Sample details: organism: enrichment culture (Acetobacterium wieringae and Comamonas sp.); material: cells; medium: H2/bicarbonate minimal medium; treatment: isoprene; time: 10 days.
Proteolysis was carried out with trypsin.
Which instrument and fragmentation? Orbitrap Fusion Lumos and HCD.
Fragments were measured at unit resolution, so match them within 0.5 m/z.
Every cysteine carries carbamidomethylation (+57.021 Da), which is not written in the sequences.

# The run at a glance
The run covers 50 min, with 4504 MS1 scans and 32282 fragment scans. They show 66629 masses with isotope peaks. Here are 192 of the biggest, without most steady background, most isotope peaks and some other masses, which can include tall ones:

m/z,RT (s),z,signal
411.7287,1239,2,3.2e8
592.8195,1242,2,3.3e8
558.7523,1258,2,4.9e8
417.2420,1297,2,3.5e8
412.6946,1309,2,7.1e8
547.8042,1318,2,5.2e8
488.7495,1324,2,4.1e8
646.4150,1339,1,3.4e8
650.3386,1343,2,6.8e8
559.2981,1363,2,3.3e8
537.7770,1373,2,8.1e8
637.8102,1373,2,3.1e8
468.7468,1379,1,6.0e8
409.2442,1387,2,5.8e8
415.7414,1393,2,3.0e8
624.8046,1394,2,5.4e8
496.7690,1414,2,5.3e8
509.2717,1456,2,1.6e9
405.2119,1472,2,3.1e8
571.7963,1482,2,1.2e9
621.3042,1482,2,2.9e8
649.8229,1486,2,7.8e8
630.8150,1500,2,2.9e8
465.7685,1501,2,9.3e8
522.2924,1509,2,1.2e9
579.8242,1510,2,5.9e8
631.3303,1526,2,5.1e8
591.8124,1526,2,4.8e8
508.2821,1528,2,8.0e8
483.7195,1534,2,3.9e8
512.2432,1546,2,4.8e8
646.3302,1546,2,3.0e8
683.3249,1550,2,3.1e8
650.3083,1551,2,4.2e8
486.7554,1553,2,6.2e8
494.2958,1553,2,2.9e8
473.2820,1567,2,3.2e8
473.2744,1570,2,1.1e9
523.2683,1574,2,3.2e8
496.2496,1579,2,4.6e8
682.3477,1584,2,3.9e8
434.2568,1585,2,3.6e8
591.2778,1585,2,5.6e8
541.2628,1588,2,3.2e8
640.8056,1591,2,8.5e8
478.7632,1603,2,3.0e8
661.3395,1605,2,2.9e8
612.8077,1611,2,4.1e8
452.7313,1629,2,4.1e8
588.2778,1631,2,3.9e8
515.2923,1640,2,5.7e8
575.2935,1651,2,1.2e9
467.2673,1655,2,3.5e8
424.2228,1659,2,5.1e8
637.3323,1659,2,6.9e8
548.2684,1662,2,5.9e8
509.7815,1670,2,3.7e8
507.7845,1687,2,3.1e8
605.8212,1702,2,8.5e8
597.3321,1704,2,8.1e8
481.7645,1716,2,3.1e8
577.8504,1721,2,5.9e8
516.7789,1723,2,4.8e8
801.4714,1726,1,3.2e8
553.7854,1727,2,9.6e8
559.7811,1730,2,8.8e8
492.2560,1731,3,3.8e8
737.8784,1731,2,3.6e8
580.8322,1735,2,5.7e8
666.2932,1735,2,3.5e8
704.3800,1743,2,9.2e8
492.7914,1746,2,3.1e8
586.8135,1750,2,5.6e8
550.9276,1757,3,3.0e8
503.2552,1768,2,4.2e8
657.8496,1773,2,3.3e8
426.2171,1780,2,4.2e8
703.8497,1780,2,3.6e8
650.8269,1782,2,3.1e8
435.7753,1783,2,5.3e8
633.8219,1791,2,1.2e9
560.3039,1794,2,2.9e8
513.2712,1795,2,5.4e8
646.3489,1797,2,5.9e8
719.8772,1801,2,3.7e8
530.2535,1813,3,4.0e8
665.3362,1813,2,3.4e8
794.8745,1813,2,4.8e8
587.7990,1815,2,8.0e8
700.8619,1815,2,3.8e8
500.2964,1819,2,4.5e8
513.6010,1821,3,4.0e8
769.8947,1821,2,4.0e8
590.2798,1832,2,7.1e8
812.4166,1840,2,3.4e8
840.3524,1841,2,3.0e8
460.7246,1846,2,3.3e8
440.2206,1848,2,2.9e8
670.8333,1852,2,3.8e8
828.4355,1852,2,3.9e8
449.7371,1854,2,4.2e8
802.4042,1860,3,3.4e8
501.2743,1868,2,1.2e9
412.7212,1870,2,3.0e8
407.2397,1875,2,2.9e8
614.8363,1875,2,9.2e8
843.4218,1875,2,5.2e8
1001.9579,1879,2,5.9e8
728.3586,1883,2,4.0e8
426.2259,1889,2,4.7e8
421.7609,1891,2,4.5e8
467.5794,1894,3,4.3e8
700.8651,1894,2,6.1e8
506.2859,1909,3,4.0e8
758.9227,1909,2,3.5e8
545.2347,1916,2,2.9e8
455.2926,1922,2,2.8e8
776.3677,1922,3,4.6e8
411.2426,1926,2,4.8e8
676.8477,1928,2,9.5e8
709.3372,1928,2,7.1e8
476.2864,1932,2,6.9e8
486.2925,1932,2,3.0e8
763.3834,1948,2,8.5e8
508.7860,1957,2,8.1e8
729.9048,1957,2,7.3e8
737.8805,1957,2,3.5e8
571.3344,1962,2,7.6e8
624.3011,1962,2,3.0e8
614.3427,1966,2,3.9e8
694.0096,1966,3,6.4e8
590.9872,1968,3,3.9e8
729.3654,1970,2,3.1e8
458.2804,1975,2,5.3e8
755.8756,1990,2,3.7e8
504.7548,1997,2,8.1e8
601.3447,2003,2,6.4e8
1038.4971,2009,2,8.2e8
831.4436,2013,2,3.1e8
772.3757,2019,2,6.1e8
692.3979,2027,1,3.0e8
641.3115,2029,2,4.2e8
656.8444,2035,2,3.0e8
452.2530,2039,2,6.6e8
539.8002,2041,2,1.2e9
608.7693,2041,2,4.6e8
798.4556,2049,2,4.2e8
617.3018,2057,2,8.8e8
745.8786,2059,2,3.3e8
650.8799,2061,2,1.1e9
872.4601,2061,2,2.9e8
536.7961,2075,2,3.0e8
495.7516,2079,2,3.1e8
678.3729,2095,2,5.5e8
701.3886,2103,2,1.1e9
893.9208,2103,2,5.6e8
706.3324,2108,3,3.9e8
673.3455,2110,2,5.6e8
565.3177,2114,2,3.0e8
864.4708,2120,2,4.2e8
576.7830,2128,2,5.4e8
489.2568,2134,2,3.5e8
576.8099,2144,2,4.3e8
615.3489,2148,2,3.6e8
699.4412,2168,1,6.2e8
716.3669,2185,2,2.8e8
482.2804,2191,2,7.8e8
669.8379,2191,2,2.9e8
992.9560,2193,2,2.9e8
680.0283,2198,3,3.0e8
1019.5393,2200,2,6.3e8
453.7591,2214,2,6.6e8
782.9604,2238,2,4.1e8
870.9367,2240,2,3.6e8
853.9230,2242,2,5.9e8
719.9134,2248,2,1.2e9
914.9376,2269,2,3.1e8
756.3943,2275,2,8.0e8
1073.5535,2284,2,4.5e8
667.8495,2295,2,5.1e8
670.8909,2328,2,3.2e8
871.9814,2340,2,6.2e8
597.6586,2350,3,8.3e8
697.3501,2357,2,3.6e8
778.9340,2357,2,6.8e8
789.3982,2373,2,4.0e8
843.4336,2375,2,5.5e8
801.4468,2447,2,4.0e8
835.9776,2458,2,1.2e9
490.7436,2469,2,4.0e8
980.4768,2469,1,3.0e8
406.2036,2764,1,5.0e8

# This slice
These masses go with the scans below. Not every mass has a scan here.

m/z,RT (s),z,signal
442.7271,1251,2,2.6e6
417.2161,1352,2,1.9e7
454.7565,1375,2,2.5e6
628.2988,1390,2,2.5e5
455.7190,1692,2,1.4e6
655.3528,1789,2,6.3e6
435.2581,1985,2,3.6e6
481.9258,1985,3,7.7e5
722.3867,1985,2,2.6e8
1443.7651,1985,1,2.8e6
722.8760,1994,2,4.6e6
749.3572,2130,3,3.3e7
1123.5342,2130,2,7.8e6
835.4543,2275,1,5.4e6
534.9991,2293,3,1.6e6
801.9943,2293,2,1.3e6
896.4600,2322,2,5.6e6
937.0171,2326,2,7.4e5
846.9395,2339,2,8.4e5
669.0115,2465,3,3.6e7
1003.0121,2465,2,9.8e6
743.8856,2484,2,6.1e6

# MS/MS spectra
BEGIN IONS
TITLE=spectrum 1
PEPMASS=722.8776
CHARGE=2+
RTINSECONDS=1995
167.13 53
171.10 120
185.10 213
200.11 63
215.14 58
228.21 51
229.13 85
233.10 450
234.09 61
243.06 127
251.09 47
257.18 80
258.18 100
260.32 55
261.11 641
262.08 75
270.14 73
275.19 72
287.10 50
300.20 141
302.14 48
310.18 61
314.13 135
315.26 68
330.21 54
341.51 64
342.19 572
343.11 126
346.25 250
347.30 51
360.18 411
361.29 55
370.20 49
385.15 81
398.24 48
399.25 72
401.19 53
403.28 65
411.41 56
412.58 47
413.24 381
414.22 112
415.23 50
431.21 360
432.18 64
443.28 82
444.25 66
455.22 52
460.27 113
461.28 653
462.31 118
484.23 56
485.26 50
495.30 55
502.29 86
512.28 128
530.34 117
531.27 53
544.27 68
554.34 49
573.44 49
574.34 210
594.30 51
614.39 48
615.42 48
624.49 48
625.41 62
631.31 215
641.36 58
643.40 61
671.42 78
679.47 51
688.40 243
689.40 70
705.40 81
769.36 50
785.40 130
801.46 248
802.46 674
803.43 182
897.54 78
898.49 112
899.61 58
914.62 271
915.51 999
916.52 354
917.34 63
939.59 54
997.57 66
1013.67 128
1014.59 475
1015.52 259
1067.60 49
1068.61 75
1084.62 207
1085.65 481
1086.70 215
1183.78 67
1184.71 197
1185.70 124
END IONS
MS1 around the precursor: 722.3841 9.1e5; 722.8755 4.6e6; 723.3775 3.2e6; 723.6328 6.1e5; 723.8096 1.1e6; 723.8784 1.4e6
Ions assigned: y2 275.19, y3 346.25, y4 461.28, y5 574.34, y6 688.40, y7 802.46, y8 915.51, y9 1014.59, y10 1085.65, y11 1184.71, b2 261.11, b3 360.18, b4 431.21, b5 530.34, b6 643.40, y2-H2O 257.18, y2-NH3 258.18, y4-H2O 443.28, y6-NH3 671.42, y7-NH3 785.40, y8-H2O 897.54, y8-NH3 898.49, y9-NH3 997.57, y10-H2O 1067.60, y10-NH3 1068.61, b2-H2O 243.06, b3-H2O 342.19, b4-H2O 413.24, b5-H2O 512.28, b6-H2O 625.41, a2 233.10, a4 403.28, a5 502.29, a6 615.42, b3 13C 361.29, b4-H2O 13C 414.22, b4 13C 432.18, y4 13C 462.31, b5 13C 531.27, y6 13C 689.40, y7 13C 803.43, y8-NH3 13C 899.61, y8 13C 916.52, y9 13C 1015.52, y10 13C 1086.70, y11 13C 1185.70
Rank 1: EMVAVLNNIN(+0.98)AQK - 0.90

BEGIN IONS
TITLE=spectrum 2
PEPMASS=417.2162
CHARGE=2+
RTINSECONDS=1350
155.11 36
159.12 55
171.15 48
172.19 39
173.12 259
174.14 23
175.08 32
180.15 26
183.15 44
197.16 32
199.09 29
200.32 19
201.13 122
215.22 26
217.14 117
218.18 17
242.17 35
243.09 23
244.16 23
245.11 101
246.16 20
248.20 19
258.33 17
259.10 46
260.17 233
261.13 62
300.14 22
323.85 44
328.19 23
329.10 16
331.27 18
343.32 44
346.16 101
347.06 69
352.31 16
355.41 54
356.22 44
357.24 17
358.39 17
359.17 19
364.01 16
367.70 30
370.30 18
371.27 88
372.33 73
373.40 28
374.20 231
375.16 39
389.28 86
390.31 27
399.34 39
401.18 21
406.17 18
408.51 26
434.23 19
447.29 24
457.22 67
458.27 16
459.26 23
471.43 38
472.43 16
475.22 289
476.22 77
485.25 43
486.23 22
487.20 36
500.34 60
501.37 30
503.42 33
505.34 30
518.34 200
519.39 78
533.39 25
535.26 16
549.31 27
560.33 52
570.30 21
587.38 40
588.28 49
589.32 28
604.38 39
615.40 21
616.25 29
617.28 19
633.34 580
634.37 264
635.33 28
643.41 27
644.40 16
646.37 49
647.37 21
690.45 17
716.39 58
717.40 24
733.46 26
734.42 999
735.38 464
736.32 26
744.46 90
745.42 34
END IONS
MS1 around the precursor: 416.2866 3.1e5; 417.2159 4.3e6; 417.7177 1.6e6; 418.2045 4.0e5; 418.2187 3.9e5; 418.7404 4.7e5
Ions assigned: y2 260.17, y3 389.28, y4 518.34, y5 633.34, y6 734.42, b2 201.13, y2-H2O 242.17, y3-H2O 371.27, y4-H2O 500.34, y6-H2O 716.39, b2-H2O 183.15, a2 173.12, y3 13C 390.31, y4 13C 519.39, y5 13C 634.37, y6 13C 735.38
Rank 1: VTDEEIK - 0.85; else anything else - 0.15

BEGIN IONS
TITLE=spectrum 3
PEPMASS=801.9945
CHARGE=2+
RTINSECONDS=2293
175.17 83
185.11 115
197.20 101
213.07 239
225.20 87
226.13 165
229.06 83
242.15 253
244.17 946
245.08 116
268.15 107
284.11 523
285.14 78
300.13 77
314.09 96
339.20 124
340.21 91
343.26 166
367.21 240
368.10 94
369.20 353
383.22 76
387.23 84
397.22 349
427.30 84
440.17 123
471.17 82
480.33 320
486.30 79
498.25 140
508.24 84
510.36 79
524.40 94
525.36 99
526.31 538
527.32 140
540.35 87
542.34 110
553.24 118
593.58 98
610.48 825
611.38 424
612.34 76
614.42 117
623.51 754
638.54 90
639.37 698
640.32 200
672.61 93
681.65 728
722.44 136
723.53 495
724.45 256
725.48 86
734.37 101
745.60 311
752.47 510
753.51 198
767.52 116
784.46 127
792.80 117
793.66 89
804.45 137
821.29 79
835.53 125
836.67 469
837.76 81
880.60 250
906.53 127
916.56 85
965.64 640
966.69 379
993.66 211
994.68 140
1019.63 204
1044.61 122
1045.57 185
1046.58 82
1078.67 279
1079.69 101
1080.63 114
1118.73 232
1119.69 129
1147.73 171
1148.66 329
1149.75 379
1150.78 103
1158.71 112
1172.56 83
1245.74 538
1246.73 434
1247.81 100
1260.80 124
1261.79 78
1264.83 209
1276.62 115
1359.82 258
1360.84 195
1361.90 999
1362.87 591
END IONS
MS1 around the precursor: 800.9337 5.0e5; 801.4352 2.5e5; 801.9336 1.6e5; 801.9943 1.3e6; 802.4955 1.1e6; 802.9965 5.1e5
Ions assigned: y2 244.17, y3 343.26, y6 610.48, y7 723.53, y8 836.67, y9 965.64, y10 1078.67, y11 1149.75, y12 1264.83, y13 1361.90, y13++ 681.65, y14++ 745.60, b2 242.15, b3 339.20, b5 525.36, b6 638.54, b7 767.52, b8 880.60, b9 993.66, b11 1147.73, b12 1260.80, b13 1359.82, y2-H2O 226.13, b2-NH3 225.20, b5-NH3 508.24, y6 13C 611.38, y7 13C 724.45, y8 13C 837.76, y9 13C 966.69, b9 13C 994.68, y10 13C 1079.69, y11 13C 1150.78, b12 13C 1261.79, b13 13C 1360.84, y13 13C 1362.87
Rank 1: IKPDAIEILPGLVPK - 0.99

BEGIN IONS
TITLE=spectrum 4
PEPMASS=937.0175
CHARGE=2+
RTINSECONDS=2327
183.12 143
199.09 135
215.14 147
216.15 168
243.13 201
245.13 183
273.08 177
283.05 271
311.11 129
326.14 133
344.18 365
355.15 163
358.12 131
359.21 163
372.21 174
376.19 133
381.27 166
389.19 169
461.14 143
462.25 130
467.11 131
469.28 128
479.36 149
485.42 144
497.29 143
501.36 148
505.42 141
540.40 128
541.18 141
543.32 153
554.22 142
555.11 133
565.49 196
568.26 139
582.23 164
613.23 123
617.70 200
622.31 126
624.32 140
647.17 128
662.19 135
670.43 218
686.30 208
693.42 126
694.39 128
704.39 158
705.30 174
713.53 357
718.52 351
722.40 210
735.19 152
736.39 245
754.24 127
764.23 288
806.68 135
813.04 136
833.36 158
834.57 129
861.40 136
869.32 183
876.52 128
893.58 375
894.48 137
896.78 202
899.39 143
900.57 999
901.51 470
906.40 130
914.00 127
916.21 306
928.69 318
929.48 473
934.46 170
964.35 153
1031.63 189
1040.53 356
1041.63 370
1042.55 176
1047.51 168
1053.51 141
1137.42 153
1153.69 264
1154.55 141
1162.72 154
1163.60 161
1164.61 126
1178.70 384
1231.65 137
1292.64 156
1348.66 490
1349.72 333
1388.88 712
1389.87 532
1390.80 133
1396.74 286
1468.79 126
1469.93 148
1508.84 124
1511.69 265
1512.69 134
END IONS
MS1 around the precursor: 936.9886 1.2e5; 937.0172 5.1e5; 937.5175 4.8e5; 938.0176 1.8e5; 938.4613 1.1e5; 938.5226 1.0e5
Ions assigned: y7 704.39, y9 900.57, y10 1031.63, y11 1178.70, y13 1388.88, b5 485.42, b6 582.23, b6-NH3 565.49, b10-NH3 1053.51, b15-H2O 1508.84, y9 13C 901.51, y13 13C 1389.87
Rank 1: GVINTPIFMPVGTQATVK - 0.40; else anything else - 0.60

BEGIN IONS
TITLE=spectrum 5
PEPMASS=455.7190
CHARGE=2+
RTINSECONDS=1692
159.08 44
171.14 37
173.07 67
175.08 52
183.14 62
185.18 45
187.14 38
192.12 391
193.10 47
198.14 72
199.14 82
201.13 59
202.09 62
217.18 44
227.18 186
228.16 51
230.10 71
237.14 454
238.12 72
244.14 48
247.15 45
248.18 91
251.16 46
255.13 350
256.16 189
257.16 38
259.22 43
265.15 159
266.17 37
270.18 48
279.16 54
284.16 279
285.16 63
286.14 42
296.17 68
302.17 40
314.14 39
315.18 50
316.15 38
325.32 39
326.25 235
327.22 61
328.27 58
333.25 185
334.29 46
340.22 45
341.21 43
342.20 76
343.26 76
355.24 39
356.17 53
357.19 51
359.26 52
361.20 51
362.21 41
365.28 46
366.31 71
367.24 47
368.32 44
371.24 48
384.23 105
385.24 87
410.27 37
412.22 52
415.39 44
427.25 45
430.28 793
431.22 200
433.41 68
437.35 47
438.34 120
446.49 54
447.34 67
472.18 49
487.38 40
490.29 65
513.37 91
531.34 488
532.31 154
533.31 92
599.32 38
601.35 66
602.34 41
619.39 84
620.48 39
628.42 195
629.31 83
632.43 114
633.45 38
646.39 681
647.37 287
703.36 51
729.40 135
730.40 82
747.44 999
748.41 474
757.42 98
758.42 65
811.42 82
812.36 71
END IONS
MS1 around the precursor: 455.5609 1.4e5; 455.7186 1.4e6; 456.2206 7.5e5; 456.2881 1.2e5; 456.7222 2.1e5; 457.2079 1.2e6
Ions assigned: y2 333.25, y3 430.28, y4 531.34, y5 646.39, y6 747.44, b2 265.15, y4-H2O 513.37, y6-H2O 729.40, b2-H2O 247.15, b2-NH3 248.18, a2 237.14, W immonium 159.08, y3 13C 431.22, y4 13C 532.31, y5 13C 647.37, y6 13C 748.41
Rank 1: YTDTPWK - 0.90

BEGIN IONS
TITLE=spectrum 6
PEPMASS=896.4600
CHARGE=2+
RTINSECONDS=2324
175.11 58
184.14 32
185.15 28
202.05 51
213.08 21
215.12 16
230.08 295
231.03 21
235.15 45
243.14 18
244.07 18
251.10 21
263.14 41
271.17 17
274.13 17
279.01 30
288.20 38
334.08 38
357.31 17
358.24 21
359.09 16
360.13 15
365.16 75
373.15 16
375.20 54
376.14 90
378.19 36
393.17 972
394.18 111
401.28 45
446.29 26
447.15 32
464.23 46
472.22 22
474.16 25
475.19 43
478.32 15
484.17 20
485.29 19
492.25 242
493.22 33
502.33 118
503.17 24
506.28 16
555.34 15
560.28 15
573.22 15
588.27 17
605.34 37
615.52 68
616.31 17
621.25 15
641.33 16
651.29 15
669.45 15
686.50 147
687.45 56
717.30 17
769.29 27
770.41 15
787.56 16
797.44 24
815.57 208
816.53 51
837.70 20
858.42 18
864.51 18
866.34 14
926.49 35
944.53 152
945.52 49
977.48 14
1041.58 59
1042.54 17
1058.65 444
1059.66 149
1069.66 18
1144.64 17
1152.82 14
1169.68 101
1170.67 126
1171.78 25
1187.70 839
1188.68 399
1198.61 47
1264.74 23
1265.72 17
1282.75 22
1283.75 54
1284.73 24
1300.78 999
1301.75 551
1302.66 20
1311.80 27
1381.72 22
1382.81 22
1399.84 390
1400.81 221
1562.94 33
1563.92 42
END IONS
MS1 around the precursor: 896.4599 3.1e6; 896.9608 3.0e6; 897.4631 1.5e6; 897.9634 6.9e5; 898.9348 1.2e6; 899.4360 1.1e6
Ions assigned: y1 175.11, y2 288.20, y3 401.28, y4 502.33, y5 615.52, y6 686.50, y7 815.57, y8 944.53, y9 1058.65, y10 1187.70, y11 1300.78, y12 1399.84, y13 1562.94, b2 230.08, b3 393.17, b4 492.25, b5 605.34, b8 977.48, y7-H2O 797.44, y8-H2O 926.49, y9-NH3 1041.58, y10-H2O 1169.68, y10-NH3 1170.67, y11-H2O 1282.75, y11-NH3 1283.75, y12-H2O 1381.72, y12-NH3 1382.81, b2-NH3 213.08, b3-H2O 375.20, b3-NH3 376.14, b4-H2O 474.16, b4-NH3 475.19, a2 202.05, a3 365.16, a4 464.23, b3 13C 394.18, b4 13C 493.22, y4 13C 503.17, y6 13C 687.45, y7 13C 816.53, y8 13C 945.52, y9-NH3 13C 1042.54, y9 13C 1059.66, y10-NH3 13C 1171.78, y10 13C 1188.68, y11-NH3 13C 1284.73, y11 13C 1301.75, y12 13C 1400.81
Rank 1: NDYVIENEEALTLLR - 0.99

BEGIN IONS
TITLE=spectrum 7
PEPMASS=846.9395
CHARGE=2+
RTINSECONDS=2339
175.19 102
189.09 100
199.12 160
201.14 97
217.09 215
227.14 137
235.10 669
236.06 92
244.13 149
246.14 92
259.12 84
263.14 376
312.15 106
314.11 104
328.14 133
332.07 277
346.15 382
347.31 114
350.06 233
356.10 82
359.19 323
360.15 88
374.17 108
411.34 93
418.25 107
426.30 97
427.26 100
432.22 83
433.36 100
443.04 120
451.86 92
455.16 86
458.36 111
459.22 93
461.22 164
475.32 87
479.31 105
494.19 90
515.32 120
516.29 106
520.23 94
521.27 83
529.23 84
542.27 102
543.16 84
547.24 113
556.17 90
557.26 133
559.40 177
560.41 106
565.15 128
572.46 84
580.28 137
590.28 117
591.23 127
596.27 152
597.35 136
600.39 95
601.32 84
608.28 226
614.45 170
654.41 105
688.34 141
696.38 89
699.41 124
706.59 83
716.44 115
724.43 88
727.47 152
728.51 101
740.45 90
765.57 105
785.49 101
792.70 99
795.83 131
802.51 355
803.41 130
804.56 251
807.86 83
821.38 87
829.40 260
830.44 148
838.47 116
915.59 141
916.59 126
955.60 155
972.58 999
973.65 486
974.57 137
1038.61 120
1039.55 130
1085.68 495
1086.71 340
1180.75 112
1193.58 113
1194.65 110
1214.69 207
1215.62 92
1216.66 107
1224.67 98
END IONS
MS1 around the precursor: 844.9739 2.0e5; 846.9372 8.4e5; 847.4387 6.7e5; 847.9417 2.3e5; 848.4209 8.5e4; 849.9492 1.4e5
Ions assigned: y2 246.14, y3 359.19, y4 458.36, y5 559.40, y6 688.34, y7 802.51, y8 915.59, y9 972.58, y10 1085.68, y11 1214.69, b2 263.14, b3 350.06, b4 479.31, b5 608.28, y7-NH3 785.49, y9-NH3 955.60, b3-H2O 332.07, b4-H2O 461.22, b5-H2O 590.28, a2 235.10, a5 580.28, y3 13C 360.15, y7 13C 803.41, y9 13C 973.65, y10 13C 1086.71, y11 13C 1215.62
Rank 1: DFSEELGLNETVLVK - 0.99

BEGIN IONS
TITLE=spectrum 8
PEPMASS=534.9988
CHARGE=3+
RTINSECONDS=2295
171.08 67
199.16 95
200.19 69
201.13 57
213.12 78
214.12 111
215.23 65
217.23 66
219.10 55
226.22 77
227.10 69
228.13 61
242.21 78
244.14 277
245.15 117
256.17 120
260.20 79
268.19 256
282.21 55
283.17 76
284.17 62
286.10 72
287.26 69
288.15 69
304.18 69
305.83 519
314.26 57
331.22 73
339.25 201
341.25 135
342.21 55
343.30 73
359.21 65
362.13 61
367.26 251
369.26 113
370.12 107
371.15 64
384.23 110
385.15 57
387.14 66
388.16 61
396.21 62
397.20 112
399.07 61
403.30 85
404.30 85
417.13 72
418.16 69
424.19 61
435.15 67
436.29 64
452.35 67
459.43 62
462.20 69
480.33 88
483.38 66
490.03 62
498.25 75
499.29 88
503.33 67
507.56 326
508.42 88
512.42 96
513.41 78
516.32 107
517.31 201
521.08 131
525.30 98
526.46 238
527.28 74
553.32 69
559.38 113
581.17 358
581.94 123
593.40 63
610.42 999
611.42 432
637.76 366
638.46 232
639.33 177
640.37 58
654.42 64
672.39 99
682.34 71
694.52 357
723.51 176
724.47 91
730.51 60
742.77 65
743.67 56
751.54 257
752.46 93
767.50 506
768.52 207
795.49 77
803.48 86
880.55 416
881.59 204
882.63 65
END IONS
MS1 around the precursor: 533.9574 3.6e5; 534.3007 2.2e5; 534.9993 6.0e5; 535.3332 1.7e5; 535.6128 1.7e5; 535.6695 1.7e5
The same neutral mass as scan 3, at another charge and at about the same time. The peaks in common include that scan's b5, b6, b7, b8, y2, y3, y6 and y7.
Ions assigned: y2 244.14, y3 343.30, y6 610.42, y6++ 305.83, y7 723.51, y9++ 483.38, b2 242.21, b3 339.25, b5 525.30, b6 638.46, b7 767.50, b7++ 384.23, b8 880.55, y2-H2O 226.22, y6-NH3 593.40, a2 214.12, y6 13C 611.42, y7 13C 724.47, b7 13C 768.52, b8 13C 881.59
Rank 1: IKPDAIEILPGLVPK - 0.99

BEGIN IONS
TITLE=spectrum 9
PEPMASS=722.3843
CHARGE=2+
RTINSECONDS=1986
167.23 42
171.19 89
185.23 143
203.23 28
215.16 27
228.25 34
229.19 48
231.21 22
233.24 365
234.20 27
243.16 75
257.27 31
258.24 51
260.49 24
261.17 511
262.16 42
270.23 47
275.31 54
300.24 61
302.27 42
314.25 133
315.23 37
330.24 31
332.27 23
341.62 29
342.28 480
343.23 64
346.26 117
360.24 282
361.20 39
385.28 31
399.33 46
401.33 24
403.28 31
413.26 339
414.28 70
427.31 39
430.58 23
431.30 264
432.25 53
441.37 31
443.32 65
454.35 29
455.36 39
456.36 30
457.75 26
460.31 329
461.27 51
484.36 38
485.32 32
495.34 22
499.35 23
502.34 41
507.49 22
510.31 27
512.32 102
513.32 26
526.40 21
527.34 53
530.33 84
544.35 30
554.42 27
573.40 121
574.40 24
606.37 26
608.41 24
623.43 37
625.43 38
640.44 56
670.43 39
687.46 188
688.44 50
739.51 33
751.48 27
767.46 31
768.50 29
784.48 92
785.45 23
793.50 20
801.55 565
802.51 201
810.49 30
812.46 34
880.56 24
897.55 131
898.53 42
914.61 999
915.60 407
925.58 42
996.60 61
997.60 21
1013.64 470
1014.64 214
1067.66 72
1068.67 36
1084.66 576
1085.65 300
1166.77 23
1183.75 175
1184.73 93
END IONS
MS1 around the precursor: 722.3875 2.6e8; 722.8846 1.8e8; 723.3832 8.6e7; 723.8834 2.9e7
Compared with scan 1, the neutral mass is about 0.99 Da lighter. Shared peaks include that scan's b2, b3, b4, b5, y2 and y3.
Ions assigned: y2 275.31, y3 346.26, y4 460.31, y5 573.40, y6 687.46, y7 801.55, y8 914.61, y9 1013.64, y10 1084.66, y11 1183.75, b2 261.17, b3 360.24, b4 431.30, b5 530.33, y2-H2O 257.27, y2-NH3 258.24, y4-NH3 443.32, y6-NH3 670.43, y7-NH3 784.48, y8-NH3 897.55, y9-NH3 996.60, y10-NH3 1067.66, y11-NH3 1166.77, b2-H2O 243.16, b3-H2O 342.28, b4-H2O 413.26, b5-H2O 512.32, b6-H2O 625.43, b7-H2O 739.51, a2 233.24, a3 332.27, a4 403.28, a5 502.34, b3 13C 361.20, b4 13C 432.25, y4 13C 461.27, y5 13C 574.40, y6 13C 688.44, y7-NH3 13C 785.45, y7 13C 802.51, y8-NH3 13C 898.53, y8 13C 915.60, y9-NH3 13C 997.60, y9 13C 1014.64, y10-NH3 13C 1068.67, y10 13C 1085.65, y11 13C 1184.73
Rank 1: EMVAVLNNINAQK - 0.99

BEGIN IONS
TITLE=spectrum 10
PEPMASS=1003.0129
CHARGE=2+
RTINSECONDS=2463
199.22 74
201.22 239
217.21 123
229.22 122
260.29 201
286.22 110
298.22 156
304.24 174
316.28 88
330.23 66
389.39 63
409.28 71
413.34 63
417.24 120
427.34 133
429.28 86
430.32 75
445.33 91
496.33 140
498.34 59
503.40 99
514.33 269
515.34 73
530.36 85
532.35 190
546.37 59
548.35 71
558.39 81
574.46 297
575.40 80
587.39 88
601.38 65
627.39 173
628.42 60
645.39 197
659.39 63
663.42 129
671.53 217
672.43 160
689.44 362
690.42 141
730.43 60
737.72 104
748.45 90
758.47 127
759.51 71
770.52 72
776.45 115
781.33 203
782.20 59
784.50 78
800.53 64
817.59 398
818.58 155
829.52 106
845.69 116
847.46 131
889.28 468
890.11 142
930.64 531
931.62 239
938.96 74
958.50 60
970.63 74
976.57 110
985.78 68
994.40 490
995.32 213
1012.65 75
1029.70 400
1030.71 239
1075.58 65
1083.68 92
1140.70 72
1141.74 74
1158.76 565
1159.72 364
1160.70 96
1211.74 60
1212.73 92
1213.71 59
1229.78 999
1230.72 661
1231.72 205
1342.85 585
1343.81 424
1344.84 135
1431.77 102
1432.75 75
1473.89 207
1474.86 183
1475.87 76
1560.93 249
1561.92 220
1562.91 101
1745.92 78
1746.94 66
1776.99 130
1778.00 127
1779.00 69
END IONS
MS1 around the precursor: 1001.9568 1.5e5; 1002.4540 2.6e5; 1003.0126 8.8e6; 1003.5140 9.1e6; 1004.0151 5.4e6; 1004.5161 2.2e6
Ions assigned: y2 260.29, y3 389.39, y4 503.40, y5 574.46, y6 689.44, y7 817.59, y8 930.64, y9 1029.70, y10 1158.76, y11 1229.78, y12 1342.85, y13 1473.89, y13++ 737.72, y14 1560.93, y15++ 845.69, y16 1776.99, y16++ 889.28, b2 229.22, b3 316.28, b4 445.33, b5 532.35, b6 663.42, b7 776.45, b8 847.46, b9 976.57, b10 1075.58, b13 1431.77, b16 1745.92, y6-H2O 671.53, y7-NH3 800.53, y9-NH3 1012.65, y10-H2O 1140.70, y10-NH3 1141.74, y11-H2O 1211.74, y11-NH3 1212.73, b3-H2O 298.22, b4-H2O 427.34, b5-H2O 514.33, b6-H2O 645.39, b7-H2O 758.47, b8-H2O 829.52, b9-H2O 958.50, a2 201.22, a4 417.24, a7 748.45, parent-H2O++ 994.40, b5-H2O 13C 515.34, y5 13C 575.40, y6 13C 690.42, b7-H2O 13C 759.51, y7 13C 818.58, y8 13C 931.62, y9 13C 1030.71, y10 13C 1159.72, y11-NH3 13C 1213.71, y11 13C 1230.72, y12 13C 1343.81, b13 13C 1432.75, y13 13C 1474.86, y14 13C 1561.92, b16 13C 1746.94, y16 13C 1778.00
Rank 1: EVSESMLAEVLKDANELK - 0.99

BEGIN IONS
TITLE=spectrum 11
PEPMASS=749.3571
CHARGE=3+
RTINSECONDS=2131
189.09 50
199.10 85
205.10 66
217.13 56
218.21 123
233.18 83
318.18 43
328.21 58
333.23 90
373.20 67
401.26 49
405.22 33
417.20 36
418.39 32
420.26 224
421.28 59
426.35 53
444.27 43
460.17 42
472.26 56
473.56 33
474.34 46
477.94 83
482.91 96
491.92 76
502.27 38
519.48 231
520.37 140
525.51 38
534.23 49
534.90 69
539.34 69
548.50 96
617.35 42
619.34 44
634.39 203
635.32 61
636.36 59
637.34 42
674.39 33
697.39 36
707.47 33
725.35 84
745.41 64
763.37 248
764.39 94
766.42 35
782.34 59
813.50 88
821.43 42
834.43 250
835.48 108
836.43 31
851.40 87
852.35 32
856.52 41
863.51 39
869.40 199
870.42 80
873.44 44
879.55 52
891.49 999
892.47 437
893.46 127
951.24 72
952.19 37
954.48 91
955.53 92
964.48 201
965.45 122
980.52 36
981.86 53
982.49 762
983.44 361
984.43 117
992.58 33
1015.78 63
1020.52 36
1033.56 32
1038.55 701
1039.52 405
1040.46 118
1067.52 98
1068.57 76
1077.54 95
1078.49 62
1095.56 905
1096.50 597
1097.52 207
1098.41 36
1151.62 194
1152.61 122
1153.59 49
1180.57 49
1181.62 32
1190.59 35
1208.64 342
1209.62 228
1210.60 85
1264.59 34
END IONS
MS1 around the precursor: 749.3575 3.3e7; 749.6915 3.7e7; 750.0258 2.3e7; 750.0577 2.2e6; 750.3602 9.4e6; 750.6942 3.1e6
Ions assigned: y2 218.21, y3 333.23, y4 420.26, y5 519.48, y6 634.39, y7 763.37, y8 834.43, y9 891.49, y10 1038.55, y11 1151.62, b2 217.13, b5 460.17, b8 725.35, b9 782.34, b10 869.40, b11 982.49, b11++ 491.92, b12 1095.56, b12++ 548.50, b13 1208.64, y5-NH3 502.27, y6-NH3 617.35, y7-H2O 745.41, y9-H2O 873.44, y10-H2O 1020.52, b2-H2O 199.10, b3-H2O 328.21, b10-H2O 851.40, b11-H2O 964.48, b11-H2O++ 482.91, b12-H2O 1077.54, b13-H2O 1190.59, a2 189.09, y4 13C 421.28, y6 13C 635.32, y8 13C 835.48, b10-H2O 13C 852.35, b10 13C 870.42, y9 13C 892.47, b11-H2O 13C 965.45, b11 13C 983.44, y10 13C 1039.52, b12-H2O 13C 1078.49, b12 13C 1096.50, y11 13C 1152.61, b13 13C 1209.62
Rank 1: DTEGGAGHGSLIIFGAEDVSDAK - 0.99

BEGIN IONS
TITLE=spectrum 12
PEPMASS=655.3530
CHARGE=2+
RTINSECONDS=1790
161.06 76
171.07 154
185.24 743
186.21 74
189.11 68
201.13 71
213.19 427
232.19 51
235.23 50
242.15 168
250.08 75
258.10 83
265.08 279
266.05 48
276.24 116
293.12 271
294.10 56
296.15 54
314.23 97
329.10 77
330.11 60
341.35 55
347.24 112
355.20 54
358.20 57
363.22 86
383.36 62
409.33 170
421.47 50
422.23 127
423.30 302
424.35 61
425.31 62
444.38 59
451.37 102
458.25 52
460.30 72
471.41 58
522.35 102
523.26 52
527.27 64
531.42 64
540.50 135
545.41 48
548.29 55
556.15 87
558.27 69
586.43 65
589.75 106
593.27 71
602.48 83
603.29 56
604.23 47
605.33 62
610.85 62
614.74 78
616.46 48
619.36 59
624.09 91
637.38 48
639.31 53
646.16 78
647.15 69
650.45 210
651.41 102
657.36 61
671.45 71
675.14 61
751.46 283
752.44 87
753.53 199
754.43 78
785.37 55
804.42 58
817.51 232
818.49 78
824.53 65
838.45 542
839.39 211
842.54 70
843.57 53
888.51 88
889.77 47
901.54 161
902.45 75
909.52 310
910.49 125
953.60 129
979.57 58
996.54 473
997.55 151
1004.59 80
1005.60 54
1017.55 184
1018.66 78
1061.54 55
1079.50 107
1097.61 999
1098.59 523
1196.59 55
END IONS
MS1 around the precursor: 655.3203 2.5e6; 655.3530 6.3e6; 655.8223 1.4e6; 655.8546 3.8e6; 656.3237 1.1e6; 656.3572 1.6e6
Ions assigned: y2 276.24, y3 423.30, y4 522.35, y6 650.45, y7 751.46, y8 838.45, y9 909.52, y10 996.54, y11 1097.61, y12 1196.59, b2 213.19, b3 314.23, y2-H2O 258.10, y10-NH3 979.57, y11-H2O 1079.50, y11-H2O++ 540.50, b4-H2O 383.36, a2 185.24, a5 444.38, y3 13C 424.35, y6 13C 651.41, y7 13C 752.44, y8 13C 839.39, y9 13C 910.49, y10 13C 997.55, y11 13C 1098.59
Rank 1: LVTSASTGAVFEK - 0.99

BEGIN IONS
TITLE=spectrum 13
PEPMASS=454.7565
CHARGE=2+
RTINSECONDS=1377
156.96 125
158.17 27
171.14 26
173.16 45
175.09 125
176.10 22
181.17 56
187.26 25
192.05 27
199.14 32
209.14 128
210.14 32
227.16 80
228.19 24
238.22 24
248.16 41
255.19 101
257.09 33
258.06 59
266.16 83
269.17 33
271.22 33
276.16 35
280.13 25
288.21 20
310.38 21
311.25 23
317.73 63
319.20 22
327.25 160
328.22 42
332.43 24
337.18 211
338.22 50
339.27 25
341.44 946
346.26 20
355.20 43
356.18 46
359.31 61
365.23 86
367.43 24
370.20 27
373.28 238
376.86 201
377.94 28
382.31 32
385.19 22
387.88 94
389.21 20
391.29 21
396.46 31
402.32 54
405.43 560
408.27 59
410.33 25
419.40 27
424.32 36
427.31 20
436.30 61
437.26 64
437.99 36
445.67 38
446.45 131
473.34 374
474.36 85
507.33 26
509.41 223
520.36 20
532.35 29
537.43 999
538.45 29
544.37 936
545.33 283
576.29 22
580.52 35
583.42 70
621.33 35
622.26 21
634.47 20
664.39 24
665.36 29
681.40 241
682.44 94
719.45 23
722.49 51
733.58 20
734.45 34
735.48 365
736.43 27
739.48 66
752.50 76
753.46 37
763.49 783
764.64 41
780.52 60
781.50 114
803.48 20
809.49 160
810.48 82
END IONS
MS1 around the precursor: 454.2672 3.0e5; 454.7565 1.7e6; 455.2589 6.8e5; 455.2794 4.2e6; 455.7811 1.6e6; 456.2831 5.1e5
Ions assigned: y1 175.09, y2 288.21, y3 402.32, y4 473.34, y5 544.37, y6 681.40, y6++ 341.44, y7 752.50, y7++ 376.86, y8 809.49, y8++ 405.43, b4 365.23, b5 436.30, b6 507.33, b7 621.33, y2-NH3 271.22, y6-NH3 664.39, y4 13C 474.36, y5 13C 545.33, y6 13C 682.44, y7 13C 753.46, y8 13C 810.48
Rank 1: VGAHAANIR - 0.99

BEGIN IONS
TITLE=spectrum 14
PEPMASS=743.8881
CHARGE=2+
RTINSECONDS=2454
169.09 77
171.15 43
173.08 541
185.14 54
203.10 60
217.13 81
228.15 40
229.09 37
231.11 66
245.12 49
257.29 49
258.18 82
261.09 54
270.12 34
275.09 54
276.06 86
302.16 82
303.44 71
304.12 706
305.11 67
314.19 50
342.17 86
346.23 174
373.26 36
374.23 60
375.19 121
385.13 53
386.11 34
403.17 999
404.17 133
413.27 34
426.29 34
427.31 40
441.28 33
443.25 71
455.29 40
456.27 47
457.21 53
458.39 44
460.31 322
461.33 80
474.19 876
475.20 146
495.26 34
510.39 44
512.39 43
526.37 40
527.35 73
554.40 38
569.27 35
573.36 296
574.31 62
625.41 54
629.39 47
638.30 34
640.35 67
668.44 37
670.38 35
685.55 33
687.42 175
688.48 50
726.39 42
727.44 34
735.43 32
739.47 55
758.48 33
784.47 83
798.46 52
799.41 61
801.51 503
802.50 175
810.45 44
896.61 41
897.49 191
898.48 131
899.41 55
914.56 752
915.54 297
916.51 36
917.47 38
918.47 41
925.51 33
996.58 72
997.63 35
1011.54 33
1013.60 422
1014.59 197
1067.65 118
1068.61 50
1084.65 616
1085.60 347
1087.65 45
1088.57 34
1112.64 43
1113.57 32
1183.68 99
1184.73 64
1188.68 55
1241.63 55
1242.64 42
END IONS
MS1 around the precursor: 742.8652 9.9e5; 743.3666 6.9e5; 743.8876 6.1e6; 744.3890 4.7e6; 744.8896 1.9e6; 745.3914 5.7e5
Compared with scan 9, this peptide measures about 43.01 Da heavier. The peaks in common include that scan's y3, y4, y6, y7, y8, y9, y10 and y11. Moved by the same mass: scan 9's b2 to 304.12, b3 to 403.17, b4 to 474.19.
Ions assigned: y3 346.23, y4 460.31, y6 687.42, y7 801.51, y8 914.56, y9 1013.60, y10 1084.65, y11 1183.68, b1 173.08, b2 304.12, b3 403.17, b4 474.19, y2-NH3 258.18, y4-NH3 443.25, y6-NH3 670.38, y7-NH3 784.47, y9-NH3 996.58, y10-NH3 1067.65, b3-H2O 385.13, b4-H2O 456.27, b6-H2O 668.44, a2 276.06, a3 375.19, y5 or b5 573.36, b8-NH3 or y8-NH3 897.49, b3 13C 404.17, y4 13C 461.33, b4 13C 475.20, y6 13C 688.48, y7 13C 802.50, y8 13C 915.54, y9-NH3 13C 997.63, y9 13C 1014.59, y10-NH3 13C 1068.61, y10 13C 1085.60
Rank 1: (+43.01)-EMVAVLNNINAQK - 0.90

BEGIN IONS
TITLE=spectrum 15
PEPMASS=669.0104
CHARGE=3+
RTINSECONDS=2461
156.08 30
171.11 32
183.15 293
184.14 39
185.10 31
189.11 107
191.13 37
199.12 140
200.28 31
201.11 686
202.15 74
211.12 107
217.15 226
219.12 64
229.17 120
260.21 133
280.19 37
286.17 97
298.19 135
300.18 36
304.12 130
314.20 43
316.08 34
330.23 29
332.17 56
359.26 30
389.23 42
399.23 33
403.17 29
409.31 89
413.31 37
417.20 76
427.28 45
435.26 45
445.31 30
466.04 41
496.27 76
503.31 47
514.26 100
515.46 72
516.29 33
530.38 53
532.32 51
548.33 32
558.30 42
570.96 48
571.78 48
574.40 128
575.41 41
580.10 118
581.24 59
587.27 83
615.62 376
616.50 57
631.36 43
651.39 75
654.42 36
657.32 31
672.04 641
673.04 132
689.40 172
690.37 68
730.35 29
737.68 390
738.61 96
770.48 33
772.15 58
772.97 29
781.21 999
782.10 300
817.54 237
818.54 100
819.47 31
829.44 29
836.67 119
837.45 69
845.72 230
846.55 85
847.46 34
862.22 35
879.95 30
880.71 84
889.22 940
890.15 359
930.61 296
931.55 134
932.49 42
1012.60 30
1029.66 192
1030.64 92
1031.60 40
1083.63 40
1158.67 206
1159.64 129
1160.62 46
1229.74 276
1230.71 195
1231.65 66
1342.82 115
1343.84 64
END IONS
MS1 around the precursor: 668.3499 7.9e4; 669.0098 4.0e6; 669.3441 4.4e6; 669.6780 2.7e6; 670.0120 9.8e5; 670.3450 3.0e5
Same neutral mass as scan 10, in a different charge state and at about the same time. Shared peaks include that scan's y8, y9, y10, y11, y12, y13++, y15++ and y16++.
Ions assigned: y2 260.21, y3 389.23, y4 503.31, y5 574.40, y6 689.40, y7 817.54, y7++ 409.31, y8 930.61, y9 1029.66, y10 1158.67, y10++ 580.10, y11 1229.74, y11++ 615.62, y12 1342.82, y12++ 672.04, y13++ 737.68, y14++ 781.21, y15++ 845.72, y16++ 889.22, b2 229.17, b4 445.31, b5 532.32, y9-NH3 1012.60, y15-H2O++ 836.67, b2-H2O 211.12, b3-H2O 298.19, b4-H2O 427.28, b5-H2O 514.26, b8-H2O 829.44, a2 201.11, y5 13C 575.41, y6 13C 690.37, y7 13C 818.54, y8 13C 931.55, y9 13C 1030.64, y10 13C 1159.64, y11 13C 1230.71, y12 13C 1343.84
Rank 1: EVSESMLAEVLKDANELK - 0.99

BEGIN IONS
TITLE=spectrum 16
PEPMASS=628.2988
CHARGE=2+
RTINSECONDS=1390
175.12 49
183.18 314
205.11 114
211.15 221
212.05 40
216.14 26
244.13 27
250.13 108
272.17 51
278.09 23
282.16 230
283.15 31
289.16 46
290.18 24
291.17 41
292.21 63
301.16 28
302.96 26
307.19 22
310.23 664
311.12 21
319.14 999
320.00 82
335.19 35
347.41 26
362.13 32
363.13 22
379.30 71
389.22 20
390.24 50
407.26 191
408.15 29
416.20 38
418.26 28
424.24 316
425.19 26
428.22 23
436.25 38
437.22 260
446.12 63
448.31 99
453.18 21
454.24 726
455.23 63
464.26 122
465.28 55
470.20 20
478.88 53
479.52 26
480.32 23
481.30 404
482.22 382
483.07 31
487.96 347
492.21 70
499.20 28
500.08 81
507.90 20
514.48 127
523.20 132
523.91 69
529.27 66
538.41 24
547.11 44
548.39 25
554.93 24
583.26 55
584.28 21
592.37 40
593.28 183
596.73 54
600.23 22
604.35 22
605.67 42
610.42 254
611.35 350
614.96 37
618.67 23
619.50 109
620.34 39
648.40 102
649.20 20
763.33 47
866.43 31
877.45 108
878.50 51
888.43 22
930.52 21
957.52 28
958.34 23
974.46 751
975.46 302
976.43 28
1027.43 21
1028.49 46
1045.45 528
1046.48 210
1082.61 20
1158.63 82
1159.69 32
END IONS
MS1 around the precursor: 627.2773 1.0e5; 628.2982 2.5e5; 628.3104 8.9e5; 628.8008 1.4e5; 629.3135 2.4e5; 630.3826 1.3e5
Ions assigned: y1 175.12, y2 289.16, y3 418.26, y5 648.40, y6 763.33, y7 877.45, y8 974.46, y8++ 487.96, y9 1045.45, y9++ 523.20, y10 1158.63, b2 211.15, b3 282.16, b4 379.30, y2-NH3 272.17, y4-H2O 529.27, y9-H2O 1027.43, y9-NH3 1028.49, y9-H2O++ 514.48, a2 183.18, parent-H2O++ 619.50, y5 13C 649.20, y7 13C 878.50, y8 13C 975.46, y9 13C 1046.48, y10 13C 1159.69
Rank 1: PIAPNDTEENR - 0.99

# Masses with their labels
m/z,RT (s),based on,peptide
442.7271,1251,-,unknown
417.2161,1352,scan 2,VTDEEIK
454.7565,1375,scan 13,VGAHAANIR
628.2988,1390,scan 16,PIAPNDTEENR
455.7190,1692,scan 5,YTDTPWK
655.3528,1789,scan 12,LVTSASTGAVFEK
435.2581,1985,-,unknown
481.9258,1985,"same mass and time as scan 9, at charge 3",EMVAVLNNINAQK
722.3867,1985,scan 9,EMVAVLNNINAQK
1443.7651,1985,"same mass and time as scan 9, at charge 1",EMVAVLNNINAQK
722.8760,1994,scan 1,EMVAVLNNIN(+0.98)AQK
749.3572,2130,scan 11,DTEGGAGHGSLIIFGAEDVSDAK
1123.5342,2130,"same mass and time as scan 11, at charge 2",DTEGGAGHGSLIIFGAEDVSDAK
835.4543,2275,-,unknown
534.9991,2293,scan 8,IKPDAIEILPGLVPK
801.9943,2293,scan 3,IKPDAIEILPGLVPK
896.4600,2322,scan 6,NDYVIENEEALTLLR
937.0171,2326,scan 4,GVINTPIFMPVGTQATVK (only a guess)
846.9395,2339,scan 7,DFSEELGLNETVLVK
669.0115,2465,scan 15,EVSESMLAEVLKDANELK
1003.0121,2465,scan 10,EVSESMLAEVLKDANELK
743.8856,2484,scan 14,(+43.01)-EMVAVLNNINAQK